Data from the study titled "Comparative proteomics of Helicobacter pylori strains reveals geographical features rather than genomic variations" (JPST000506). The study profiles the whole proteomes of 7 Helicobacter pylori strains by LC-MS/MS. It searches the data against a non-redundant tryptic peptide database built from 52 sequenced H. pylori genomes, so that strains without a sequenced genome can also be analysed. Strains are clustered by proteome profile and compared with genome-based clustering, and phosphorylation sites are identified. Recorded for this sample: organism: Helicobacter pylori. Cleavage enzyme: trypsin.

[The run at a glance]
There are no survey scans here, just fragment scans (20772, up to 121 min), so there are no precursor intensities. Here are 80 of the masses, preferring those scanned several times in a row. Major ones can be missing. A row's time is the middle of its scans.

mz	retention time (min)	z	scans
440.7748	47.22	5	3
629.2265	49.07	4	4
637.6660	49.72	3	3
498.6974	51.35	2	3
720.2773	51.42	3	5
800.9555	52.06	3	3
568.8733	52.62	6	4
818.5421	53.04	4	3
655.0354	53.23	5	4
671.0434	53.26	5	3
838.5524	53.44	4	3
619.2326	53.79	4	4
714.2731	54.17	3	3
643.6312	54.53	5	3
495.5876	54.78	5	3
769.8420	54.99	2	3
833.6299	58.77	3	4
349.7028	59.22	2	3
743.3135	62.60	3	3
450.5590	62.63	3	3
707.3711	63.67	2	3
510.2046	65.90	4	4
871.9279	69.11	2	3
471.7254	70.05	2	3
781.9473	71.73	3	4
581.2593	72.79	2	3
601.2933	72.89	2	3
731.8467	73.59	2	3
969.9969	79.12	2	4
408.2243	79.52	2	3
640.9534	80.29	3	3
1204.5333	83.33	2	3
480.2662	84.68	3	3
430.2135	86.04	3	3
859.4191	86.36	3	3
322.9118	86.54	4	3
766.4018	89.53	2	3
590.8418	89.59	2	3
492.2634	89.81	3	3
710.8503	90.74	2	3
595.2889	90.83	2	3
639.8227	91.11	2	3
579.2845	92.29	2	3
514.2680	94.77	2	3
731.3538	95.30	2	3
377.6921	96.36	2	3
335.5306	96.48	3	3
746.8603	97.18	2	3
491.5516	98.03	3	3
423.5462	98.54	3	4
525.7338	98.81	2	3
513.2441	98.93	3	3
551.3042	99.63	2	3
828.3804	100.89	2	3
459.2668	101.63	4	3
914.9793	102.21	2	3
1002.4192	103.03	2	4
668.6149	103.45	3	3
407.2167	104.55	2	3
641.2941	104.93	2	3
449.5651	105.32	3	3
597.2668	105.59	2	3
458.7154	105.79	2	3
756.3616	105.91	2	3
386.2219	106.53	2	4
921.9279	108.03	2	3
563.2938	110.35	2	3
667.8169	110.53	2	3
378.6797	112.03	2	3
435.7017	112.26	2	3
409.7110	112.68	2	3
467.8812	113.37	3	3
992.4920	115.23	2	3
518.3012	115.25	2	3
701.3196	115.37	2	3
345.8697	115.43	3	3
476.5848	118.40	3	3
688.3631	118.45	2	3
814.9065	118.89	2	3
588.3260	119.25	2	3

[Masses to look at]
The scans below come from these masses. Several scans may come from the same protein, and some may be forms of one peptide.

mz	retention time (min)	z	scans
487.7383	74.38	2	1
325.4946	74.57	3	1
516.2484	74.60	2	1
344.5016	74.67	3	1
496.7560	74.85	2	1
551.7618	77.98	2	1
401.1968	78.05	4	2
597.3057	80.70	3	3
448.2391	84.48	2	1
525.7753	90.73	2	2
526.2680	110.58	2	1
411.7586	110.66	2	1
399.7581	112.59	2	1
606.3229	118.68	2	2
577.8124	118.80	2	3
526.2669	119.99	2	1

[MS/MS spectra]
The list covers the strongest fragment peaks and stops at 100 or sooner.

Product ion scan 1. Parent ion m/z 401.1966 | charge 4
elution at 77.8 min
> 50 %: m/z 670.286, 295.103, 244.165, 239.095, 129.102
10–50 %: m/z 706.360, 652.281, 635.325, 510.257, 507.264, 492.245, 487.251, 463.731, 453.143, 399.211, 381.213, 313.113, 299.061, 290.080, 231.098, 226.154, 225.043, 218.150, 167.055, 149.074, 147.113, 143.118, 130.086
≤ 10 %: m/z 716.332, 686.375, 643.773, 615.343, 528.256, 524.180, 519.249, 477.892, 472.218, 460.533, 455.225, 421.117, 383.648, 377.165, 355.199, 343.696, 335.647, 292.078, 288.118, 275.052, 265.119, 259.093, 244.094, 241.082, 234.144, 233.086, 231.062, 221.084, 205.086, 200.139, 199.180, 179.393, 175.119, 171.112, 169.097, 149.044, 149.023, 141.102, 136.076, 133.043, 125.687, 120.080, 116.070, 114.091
Putative peptide: AVKDDEEEAKNEPK - secure, 99%
From: Sec-independent protein translocase protein TatA (tatA, O25088)
Assignments: 129.102 is y1-18, 130.086 is y1-17, 141.102 is b3-18^2+, 143.118 is a2, 147.113 is y1, 171.112 is b2, 226.154 is y2-18, 244.165 is y2, 343.696 is y6^2+, 355.199 is y3-18, 399.211 is y7-18^2+, 463.731 is y8-18^2+, 477.892 is y12^3+, 487.251 is y4, 528.256 is y9-18^2+, 615.343 is y5, 643.773 is y11-17^2+, 652.281 is y11^2+, 686.375 is y6, 716.332 is y12^2+

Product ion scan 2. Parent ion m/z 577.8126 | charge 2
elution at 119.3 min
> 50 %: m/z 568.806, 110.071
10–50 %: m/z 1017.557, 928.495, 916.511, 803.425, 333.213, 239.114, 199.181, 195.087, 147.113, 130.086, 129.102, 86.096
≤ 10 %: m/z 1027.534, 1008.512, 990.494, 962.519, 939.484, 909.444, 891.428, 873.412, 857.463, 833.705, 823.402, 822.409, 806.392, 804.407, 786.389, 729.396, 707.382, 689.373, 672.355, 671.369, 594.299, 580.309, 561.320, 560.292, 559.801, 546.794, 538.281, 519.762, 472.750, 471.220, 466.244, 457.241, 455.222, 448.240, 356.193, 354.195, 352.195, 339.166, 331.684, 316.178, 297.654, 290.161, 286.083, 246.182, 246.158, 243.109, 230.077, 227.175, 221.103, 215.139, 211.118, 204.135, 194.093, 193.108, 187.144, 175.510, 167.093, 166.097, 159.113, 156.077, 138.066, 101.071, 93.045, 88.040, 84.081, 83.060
Putative peptide: HTLNQIDSVK - secure, 99%
From: Alpha-2-HS-glycoprotein (AHSG, P12763, Bos taurus), a common contaminant
Assignments: 84.081 is imm. K-17, 86.096 is imm. L/I, 88.040 is imm. D, 101.071 is imm. Q, 110.071 is imm. H, 129.102 is y1-18, 130.086 is y1-17, 147.113 is y1, 187.144 is int. TL-28, 211.118 is a2, 215.139 is int. TL, 221.103 is b2-18, 239.114 is b2, 243.109 is int. NQ, 246.182 is y2, 297.654 is b5^2+, 333.213 is y3, 352.195 is b3, 354.195 is b6^2+, 356.193 is int. LNQ, 448.240 is y4, 455.222 is b8^2+, 457.241 is int. TLNQ, 466.244 is b4, 471.220 is int. NQID, 561.320 is y5, 568.806 is p-18^2+, 594.299 is b5, 671.369 is y6-18, 672.355 is y6-17, 689.373 is y6, 707.382 is b6, 786.389 is y7-17, 803.425 is y7, 804.407 is b7-18, 822.409 is b7, 891.428 is b8-18, 909.444 is b8, 916.511 is y8, 990.494 is b9-18, 1008.512 is b9, 1017.557 is y9

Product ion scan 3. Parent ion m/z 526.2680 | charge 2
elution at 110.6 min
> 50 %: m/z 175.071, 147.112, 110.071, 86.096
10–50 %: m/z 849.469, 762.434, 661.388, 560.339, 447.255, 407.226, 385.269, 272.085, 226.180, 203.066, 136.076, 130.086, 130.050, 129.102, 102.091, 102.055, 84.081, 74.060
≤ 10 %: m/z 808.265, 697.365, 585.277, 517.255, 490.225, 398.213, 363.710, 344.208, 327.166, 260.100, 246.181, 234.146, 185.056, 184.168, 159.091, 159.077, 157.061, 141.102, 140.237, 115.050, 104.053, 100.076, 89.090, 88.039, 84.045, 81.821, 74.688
Putative peptide: DSSTTLNSVK - secure, 99%
From: Chemotaxis protein (BIZ48_07275, A0A1Q9JC32)
Assignments: 74.060 is imm. T, 84.081 is imm. K-17, 86.096 is imm. L/I, 88.039 is a1, 129.102 is y1-18, 130.086 is y1-17, 147.112 is y1, 175.071 is a2, 185.056 is b2-18, 203.066 is b2, 246.181 is y2, 272.085 is b3-18, 447.255 is y4, 517.255 is p-18^2+, 560.339 is y5, 661.388 is y6, 762.434 is y7, 849.469 is y8

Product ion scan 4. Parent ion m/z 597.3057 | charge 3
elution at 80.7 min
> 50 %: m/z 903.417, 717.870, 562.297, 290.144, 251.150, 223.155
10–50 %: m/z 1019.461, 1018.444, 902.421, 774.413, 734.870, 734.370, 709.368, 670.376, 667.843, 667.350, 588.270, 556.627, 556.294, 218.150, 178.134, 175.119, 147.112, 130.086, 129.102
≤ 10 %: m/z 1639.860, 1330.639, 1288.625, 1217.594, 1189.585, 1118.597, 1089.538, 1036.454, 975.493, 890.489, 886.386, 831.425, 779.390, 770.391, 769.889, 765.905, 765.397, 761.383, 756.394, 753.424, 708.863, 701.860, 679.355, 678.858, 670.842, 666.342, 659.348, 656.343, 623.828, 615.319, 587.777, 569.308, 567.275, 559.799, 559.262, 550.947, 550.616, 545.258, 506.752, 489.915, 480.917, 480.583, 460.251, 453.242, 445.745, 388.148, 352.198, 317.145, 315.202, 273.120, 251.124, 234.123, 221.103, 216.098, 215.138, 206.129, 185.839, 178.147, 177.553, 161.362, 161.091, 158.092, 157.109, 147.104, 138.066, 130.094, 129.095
Putative peptide: HLTSQVEH[Carbamidomethyl]MPLNQAK - outside chance, 35% / HLTSQVEHM[Carbamidomethyl]PLNQAK - outside chance, 20% / HLTSQVE[Carbamidomethyl]HMPLNQAK - outside chance, 10%
The site of the modification is ambiguous.
From: Alanine--tRNA ligase (alaS, Q9ZJY5), if the peptide is right
Assignments, taking the likeliest candidate: 129.102 is y1-18, 130.086 is y1-17, 147.112 is y1, 218.150 is y2, 223.155 is a2, 251.150 is b2, 317.145 is int. TSQ, 352.198 is b3, 460.251 is y4, 761.383 is y13-18^2+, 770.391 is y13^2+, 1330.639 is b11

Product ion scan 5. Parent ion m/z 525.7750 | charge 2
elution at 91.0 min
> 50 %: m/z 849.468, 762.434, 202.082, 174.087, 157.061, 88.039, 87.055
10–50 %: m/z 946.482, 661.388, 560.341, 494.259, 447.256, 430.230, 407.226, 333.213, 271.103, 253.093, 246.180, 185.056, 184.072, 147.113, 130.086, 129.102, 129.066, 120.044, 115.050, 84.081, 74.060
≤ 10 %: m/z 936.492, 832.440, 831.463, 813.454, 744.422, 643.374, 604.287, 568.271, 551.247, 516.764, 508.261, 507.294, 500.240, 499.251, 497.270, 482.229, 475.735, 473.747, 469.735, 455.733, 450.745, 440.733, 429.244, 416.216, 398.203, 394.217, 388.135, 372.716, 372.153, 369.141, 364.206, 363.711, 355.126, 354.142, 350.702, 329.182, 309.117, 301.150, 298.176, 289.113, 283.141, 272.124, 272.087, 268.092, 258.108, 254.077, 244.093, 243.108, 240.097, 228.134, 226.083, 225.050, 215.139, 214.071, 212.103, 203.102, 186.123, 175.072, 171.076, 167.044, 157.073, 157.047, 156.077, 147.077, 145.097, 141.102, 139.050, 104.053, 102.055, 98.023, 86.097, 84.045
Putative peptide: NSSTTLNSVK - secure, 99%
From: a variant or close relative of Chemotaxis protein (BIZ48_07275, A0A1Q9JC32)
Assignments: 74.060 is imm. T, 84.081 is imm. K-17, 86.097 is imm. L/I, 87.055 is a1, 129.102 is y1-18, 130.086 is y1-17, 147.077 is int. SS-28, 147.113 is y1, 157.061 is int. SS-18, 174.087 is a2, 175.072 is int. SS, 184.072 is b2-18, 185.056 is b2-17, 202.082 is b2, 203.102 is int. TT, 215.139 is int. TL, 228.134 is int. LN, 246.180 is y2, 271.103 is b3-18, 272.087 is b3-17, 283.141 is int. NSV-18, 289.113 is b3, 301.150 is int. NSV, 329.182 is int. TLN, 333.213 is y3, 372.153 is b4-18, 372.716 is y7-18^2+, 416.216 is int. TLNS, 429.244 is y4-18, 430.230 is y4-17, 447.256 is y4, 516.764 is p-18^2+, 560.341 is y5, 604.287 is b6, 643.374 is y6-18, 661.388 is y6, 744.422 is y7-18, 762.434 is y7, 831.463 is y8-18, 832.440 is y8-17, 849.468 is y8, 936.492 is y9

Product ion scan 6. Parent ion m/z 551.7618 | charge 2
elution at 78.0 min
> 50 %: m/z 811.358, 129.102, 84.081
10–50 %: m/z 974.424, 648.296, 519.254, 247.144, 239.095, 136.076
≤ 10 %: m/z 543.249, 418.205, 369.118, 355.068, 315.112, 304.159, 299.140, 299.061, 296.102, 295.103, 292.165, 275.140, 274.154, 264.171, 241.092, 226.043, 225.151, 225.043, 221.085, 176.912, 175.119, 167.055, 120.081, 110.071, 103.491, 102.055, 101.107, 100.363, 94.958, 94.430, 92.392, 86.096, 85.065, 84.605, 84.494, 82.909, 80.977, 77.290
Putative peptide: KYYETNER - secure, 99%
From: Tyrosine--tRNA ligase (tyrS, P56417)
Assignments: 84.081 is imm. K-17, 101.107 is a1, 102.055 is imm. E, 136.076 is imm. Y, 175.119 is y1, 264.171 is a2, 274.154 is b2-18, 275.140 is b2-17, 292.165 is b2, 304.159 is y2, 418.205 is y3, 519.254 is y4, 543.249 is p-17^2+, 648.296 is y5, 811.358 is y6, 974.424 is y7

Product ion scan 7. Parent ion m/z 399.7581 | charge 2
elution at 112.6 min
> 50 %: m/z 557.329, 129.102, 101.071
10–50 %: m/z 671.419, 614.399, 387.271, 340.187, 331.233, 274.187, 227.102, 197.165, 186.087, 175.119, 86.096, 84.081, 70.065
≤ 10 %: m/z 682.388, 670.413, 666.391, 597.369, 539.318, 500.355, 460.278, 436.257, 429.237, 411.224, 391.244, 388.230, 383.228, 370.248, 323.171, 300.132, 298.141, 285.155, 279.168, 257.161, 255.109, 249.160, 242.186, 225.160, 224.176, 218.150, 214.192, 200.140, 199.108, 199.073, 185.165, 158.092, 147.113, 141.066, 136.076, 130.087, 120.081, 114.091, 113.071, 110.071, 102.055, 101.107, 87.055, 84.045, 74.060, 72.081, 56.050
Putative peptide: KIPELAK - secure, 99%
From: Sec-independent protein translocase protein TatA (tatA, O25088)
Assignments: 70.065 is imm. P, 84.045 is imm. E-18, 84.081 is imm. K-17, 86.096 is imm. L/I, 101.107 is a1, 102.055 is imm. E, 129.102 is y1-18, 130.087 is y1-17, 147.113 is y1, 200.140 is y2-18, 214.192 is a2, 218.150 is y2, 224.176 is b2-18, 225.160 is b2-17, 242.186 is b2, 279.168 is y5^2+, 331.233 is y3, 340.187 is int. IPE, 391.244 is p-17^2+, 411.224 is int. PELA, 460.278 is y4, 539.318 is y5-18, 557.329 is y5, 670.413 is y6

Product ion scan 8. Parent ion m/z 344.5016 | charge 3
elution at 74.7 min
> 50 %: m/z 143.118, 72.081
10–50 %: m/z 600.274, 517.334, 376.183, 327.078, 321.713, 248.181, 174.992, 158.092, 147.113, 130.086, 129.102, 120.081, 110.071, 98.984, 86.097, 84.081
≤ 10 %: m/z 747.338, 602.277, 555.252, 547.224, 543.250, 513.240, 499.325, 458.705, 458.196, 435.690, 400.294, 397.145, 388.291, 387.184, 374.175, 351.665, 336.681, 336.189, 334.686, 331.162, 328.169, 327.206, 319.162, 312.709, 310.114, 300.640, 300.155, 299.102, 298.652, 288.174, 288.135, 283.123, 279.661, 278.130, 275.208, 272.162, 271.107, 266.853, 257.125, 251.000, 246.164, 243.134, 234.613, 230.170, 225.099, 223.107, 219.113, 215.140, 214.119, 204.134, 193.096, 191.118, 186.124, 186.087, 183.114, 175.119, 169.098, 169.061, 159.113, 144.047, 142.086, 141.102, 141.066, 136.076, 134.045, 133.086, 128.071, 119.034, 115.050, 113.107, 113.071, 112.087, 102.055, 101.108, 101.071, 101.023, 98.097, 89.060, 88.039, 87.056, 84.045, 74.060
Putative peptide: VNAFSHGD[Carbamidomethyl]K - favoured, 70%
From: a variant or close relative of Chemotaxis protein (BIZ48_07275, A0A1Q9JC32), if the peptide is right
Assignments: 72.081 is imm. V, 74.060 is y1^2+, 84.081 is imm. K-17, 87.056 is imm. N, 101.108 is imm. K, 110.071 is imm. H, 120.081 is imm. F, 129.102 is y1-18, 130.086 is y1-17, 147.113 is y1, 186.124 is a2, 214.119 is b2, 257.125 is y4^2+, 300.640 is y5^2+, 319.162 is y2, 374.175 is y6^2+, 376.183 is y3, 513.240 is y4, 600.274 is y5, 747.338 is y6

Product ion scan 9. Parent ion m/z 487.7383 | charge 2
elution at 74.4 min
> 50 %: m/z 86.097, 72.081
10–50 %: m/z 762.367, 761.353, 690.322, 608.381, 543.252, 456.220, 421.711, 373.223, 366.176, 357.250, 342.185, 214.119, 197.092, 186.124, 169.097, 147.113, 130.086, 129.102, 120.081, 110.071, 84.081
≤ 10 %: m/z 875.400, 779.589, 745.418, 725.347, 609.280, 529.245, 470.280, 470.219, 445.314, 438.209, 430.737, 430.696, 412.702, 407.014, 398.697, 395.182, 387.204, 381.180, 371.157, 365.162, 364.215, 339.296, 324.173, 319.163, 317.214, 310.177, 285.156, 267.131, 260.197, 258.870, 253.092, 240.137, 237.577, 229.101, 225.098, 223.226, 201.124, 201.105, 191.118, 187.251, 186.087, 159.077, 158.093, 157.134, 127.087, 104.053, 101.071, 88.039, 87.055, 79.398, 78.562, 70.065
Putative peptide: VNAFSHGDK - secure, 99%
From: a variant or close relative of Chemotaxis protein (BIZ48_07275, A0A1Q9JC32)
Assignments: 72.081 is imm. V, 84.081 is imm. K-17, 87.055 is imm. N, 88.039 is imm. D, 110.071 is imm. H, 120.081 is imm. F, 129.102 is y1-18, 130.086 is y1-17, 147.113 is y1, 158.093 is int. NA-28, 186.087 is int. NA, 186.124 is a2, 197.092 is b2-17, 214.119 is b2, 225.098 is int. SH, 285.156 is b3, 319.163 is y3, 381.180 is y7^2+, 438.209 is y8^2+, 456.220 is y4, 543.252 is y5, 690.322 is y6, 761.353 is y7, 875.400 is y8

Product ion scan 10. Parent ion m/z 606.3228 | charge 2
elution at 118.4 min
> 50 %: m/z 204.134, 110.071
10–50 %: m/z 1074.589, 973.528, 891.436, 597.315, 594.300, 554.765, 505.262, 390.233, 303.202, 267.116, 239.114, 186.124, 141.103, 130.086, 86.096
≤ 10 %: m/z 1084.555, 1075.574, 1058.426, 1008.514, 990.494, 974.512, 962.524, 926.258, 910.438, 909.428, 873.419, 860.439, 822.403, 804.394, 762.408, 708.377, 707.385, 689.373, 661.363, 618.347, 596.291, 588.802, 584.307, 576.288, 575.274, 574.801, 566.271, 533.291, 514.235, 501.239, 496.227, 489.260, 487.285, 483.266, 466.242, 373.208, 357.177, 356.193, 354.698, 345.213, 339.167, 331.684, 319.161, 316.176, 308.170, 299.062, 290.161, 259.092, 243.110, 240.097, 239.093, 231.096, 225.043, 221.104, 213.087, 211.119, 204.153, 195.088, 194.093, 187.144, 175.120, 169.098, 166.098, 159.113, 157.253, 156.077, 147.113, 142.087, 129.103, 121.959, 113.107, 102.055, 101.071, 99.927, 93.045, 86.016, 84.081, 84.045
Putative peptide: not identified

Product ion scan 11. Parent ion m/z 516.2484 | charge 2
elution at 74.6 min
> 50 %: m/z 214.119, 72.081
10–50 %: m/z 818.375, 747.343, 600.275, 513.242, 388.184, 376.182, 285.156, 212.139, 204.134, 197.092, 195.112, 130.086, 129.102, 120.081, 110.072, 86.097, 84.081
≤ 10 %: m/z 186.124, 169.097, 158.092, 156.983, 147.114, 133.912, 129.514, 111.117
Relative to scan 9, the neutral mass is about 57.02 Da heavier. The peaks in common include that scan's b2, b3 and y1. Moved by the same mass: that scan's y3 to 376.182, y4 to 513.242, y5 to 600.275, y6 to 747.343, y7 to 818.375.
Putative peptide: VNAFSHGD[Carbamidomethyl]K - uncertain, 55% / VNAFSH[Carbamidomethyl]GDK - outside chance, 15%
The site of the modification is ambiguous.
From: a variant or close relative of Chemotaxis protein (BIZ48_07275, A0A1Q9JC32), if the peptide is right
Assignments, taking the likeliest candidate: 72.081 is imm. V, 84.081 is imm. K-17, 110.072 is imm. H, 120.081 is imm. F, 129.102 is y1-18, 130.086 is y1-17, 147.114 is y1, 186.124 is a2, 197.092 is b2-17, 214.119 is b2, 285.156 is b3, 376.182 is y3, 513.242 is y4, 600.275 is y5, 747.343 is y6, 818.375 is y7

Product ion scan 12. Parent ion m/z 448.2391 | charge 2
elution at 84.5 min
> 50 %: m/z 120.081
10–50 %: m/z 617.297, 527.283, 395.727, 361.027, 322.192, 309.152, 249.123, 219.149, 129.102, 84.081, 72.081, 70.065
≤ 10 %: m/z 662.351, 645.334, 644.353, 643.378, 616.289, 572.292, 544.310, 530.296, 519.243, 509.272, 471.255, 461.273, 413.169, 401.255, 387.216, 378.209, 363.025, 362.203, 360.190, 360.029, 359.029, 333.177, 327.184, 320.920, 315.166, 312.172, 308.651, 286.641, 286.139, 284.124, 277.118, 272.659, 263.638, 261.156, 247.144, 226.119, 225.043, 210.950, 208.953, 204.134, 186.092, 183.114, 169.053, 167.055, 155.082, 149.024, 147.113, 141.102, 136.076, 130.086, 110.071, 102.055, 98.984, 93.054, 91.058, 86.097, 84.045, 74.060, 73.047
Putative peptide: unidentified

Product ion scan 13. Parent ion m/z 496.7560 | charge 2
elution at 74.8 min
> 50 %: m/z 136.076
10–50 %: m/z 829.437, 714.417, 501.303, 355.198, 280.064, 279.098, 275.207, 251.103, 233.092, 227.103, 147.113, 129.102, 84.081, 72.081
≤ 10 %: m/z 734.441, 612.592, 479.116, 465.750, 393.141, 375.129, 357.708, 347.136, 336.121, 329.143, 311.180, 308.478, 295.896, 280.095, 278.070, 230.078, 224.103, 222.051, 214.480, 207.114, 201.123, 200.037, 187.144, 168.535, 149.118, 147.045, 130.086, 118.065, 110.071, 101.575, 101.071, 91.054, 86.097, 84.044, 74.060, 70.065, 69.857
Putative peptide: YDGGVPEKK - secure, 99%
From: Chemotaxis protein (BIZ48_07275, A0A1Q9JC32)
Assignments: 70.065 is imm. P, 72.081 is imm. V, 84.044 is imm. E-18, 84.081 is imm. K-17, 129.102 is y1-18, 130.086 is y1-17, 136.076 is imm. Y, 147.113 is y1, 227.103 is int. PE, 230.078 is int. DGG, 251.103 is a2, 275.207 is y2, 279.098 is b2, 329.143 is int. DGGV, 336.121 is b3, 355.198 is int. PEK, 357.708 is y7^2+, 375.129 is b4-18, 393.141 is b4, 501.303 is y4, 714.417 is y7, 829.437 is y8

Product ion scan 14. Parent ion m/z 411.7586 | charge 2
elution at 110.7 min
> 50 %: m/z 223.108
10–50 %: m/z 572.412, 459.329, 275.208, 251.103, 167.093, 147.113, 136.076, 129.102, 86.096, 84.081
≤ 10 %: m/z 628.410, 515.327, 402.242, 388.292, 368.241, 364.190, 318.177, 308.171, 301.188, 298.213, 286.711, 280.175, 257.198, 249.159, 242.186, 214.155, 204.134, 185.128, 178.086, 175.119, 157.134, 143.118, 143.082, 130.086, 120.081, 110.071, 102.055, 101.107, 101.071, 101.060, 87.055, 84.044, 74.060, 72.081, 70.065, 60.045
Putative peptide: SYIALKK - secure, 99%
From: Peptidylprolyl isomerase (F7209_06385, A0ABD6HJS8)
Assignments: 60.045 is a1, 84.081 is imm. K-17, 86.096 is imm. L/I, 101.107 is imm. K, 129.102 is y1-18, 130.086 is y1-17, 136.076 is imm. Y, 147.113 is y1, 157.134 is int. IA-28, 185.128 is int. IA, 223.108 is a2, 242.186 is int. LK, 251.103 is b2, 257.198 is y2-18, 275.208 is y2, 286.711 is y5^2+, 298.213 is int. IAL, 364.190 is b3, 368.241 is y6^2+, 388.292 is y3, 459.329 is y4, 572.412 is y5

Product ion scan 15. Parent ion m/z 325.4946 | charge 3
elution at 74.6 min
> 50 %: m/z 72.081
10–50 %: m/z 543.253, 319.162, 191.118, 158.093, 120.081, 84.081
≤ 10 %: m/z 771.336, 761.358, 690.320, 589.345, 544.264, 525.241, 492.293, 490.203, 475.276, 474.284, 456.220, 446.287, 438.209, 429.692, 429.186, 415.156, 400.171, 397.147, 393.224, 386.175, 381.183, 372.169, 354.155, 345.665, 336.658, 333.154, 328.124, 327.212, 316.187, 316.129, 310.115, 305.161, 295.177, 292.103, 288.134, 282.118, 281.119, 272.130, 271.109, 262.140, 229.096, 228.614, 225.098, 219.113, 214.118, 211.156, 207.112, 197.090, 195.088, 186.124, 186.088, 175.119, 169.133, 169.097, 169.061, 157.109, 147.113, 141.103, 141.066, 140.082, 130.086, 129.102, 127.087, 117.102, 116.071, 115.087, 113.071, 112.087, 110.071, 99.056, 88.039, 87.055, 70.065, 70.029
Same neutral mass as scan 9, in a different charge state and at about the same time. Recurring here: scan 9's y1, y3, y4, y5, y6, y7, y7^2+ and y8^2+.
Putative peptide: VNAFSHGDK - secure, 99%
From: a variant or close relative of Chemotaxis protein (BIZ48_07275, A0A1Q9JC32)
Assignments: 72.081 is imm. V, 84.081 is imm. K-17, 87.055 is imm. N, 88.039 is imm. D, 110.071 is imm. H, 120.081 is imm. F, 129.102 is y1-18, 130.086 is y1-17, 147.113 is y1, 158.093 is int. NA-28, 186.088 is int. NA, 186.124 is a2, 191.118 is int. AF-28, 195.088 is int. HG, 197.090 is b2-17, 214.118 is b2, 219.113 is int. AF, 225.098 is int. SH, 228.614 is y4^2+, 262.140 is y2, 272.130 is y5^2+, 282.118 is int. SHG, 310.115 is int. HGD, 319.162 is y3, 333.154 is int. NAF, 336.658 is y6-18^2+, 345.665 is y6^2+, 354.155 is int. FSH-18, 372.169 is int. FSH, 381.183 is y7^2+, 397.147 is int. SHGD, 429.186 is int. FSHG, 429.692 is y8-17^2+, 438.209 is y8^2+, 456.220 is y4, 525.241 is y5-18, 543.253 is y5, 690.320 is y6, 761.358 is y7

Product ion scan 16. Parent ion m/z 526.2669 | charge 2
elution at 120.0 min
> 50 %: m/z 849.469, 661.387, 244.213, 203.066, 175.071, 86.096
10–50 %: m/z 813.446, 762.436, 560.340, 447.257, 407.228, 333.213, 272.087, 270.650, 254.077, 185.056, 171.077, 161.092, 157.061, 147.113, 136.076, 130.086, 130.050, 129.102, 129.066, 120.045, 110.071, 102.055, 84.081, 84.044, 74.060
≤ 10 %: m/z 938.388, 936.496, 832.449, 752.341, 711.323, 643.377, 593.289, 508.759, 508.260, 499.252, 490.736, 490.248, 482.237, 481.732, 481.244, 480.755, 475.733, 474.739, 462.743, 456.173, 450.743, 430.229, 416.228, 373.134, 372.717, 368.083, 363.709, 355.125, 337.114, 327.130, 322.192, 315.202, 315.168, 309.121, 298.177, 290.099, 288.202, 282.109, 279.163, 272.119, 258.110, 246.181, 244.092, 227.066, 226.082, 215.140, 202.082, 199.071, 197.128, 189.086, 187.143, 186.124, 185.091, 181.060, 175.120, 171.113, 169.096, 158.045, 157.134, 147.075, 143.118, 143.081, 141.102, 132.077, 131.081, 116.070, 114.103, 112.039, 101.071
The same precursor as scan 3, but 9 min later. Recurring here: that scan's b2, y1, y2, y4, y5, y6, y7 and y8.
Putative peptide: DSSTTLNSVK - secure, 99%
From: Chemotaxis protein (BIZ48_07275, A0A1Q9JC32)
Assignments: 74.060 is imm. T, 84.081 is imm. K-17, 86.096 is imm. L/I, 129.102 is y1-18, 130.086 is y1-17, 147.113 is y1, 161.092 is int. ST-28, 171.077 is int. ST-18, 175.071 is a2, 185.056 is b2-18, 187.143 is int. TL-28, 189.086 is int. ST, 197.128 is int. TL-18, 202.082 is int. NS, 203.066 is b2, 215.140 is int. TL, 246.181 is y2, 272.087 is b3-18, 290.099 is b3, 315.168 is int. LNS, 315.202 is y3-18, 322.192 is y6-18^2+, 333.213 is y3, 372.717 is y7-18^2+, 373.134 is b4-18, 416.228 is y8-18^2+, 430.229 is y4-17, 447.257 is y4, 560.340 is y5, 643.377 is y6-18, 661.387 is y6, 762.436 is y7, 832.449 is y8-17, 849.469 is y8, 936.496 is y9

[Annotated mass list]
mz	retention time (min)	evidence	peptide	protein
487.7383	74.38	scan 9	VNAFSHGDK	a variant or close relative of Chemotaxis protein (A0A1Q9JC32)
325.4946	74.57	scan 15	VNAFSHGDK	a variant or close relative of Chemotaxis protein (A0A1Q9JC32)
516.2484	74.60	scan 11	VNAFSHGD[Carbamidomethyl]K (uncertain)	a variant or close relative of Chemotaxis protein (A0A1Q9JC32), if the peptide is right
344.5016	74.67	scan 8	VNAFSHGD[Carbamidomethyl]K (uncertain)	a variant or close relative of Chemotaxis protein (A0A1Q9JC32), if the peptide is right
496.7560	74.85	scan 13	YDGGVPEKK	Chemotaxis protein (A0A1Q9JC32)
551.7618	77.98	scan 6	KYYETNER	tyrS
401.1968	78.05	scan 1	AVKDDEEEAKNEPK	tatA
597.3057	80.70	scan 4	HLTSQVEH[Carbamidomethyl]MPLNQAK (only a guess)	alaS, if the peptide is right
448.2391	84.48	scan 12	unlabelled	-
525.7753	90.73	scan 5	NSSTTLNSVK	a variant or close relative of Chemotaxis protein (A0A1Q9JC32)
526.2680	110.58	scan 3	DSSTTLNSVK	Chemotaxis protein (A0A1Q9JC32)
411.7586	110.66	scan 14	SYIALKK	Peptidylprolyl isomerase (A0ABD6HJS8)
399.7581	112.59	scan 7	KIPELAK	tatA
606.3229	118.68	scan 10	unlabelled	-
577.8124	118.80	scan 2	HTLNQIDSVK	AHSG of Bos taurus, a contaminant
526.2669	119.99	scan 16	DSSTTLNSVK	Chemotaxis protein (A0A1Q9JC32)

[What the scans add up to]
- Scans 1 and 7: 2 peptides of Sec-independent protein translocase protein TatA (tatA, O25088). These scans cover residues 25-31 and 43-56 of its 79 residues.
- Scans 3, 5, 9, 13, 15 and 16: 4 peptides of Chemotaxis protein (BIZ48_07275, A0A1Q9JC32) or of its close relatives. Scans 8 and 11 may belong here too.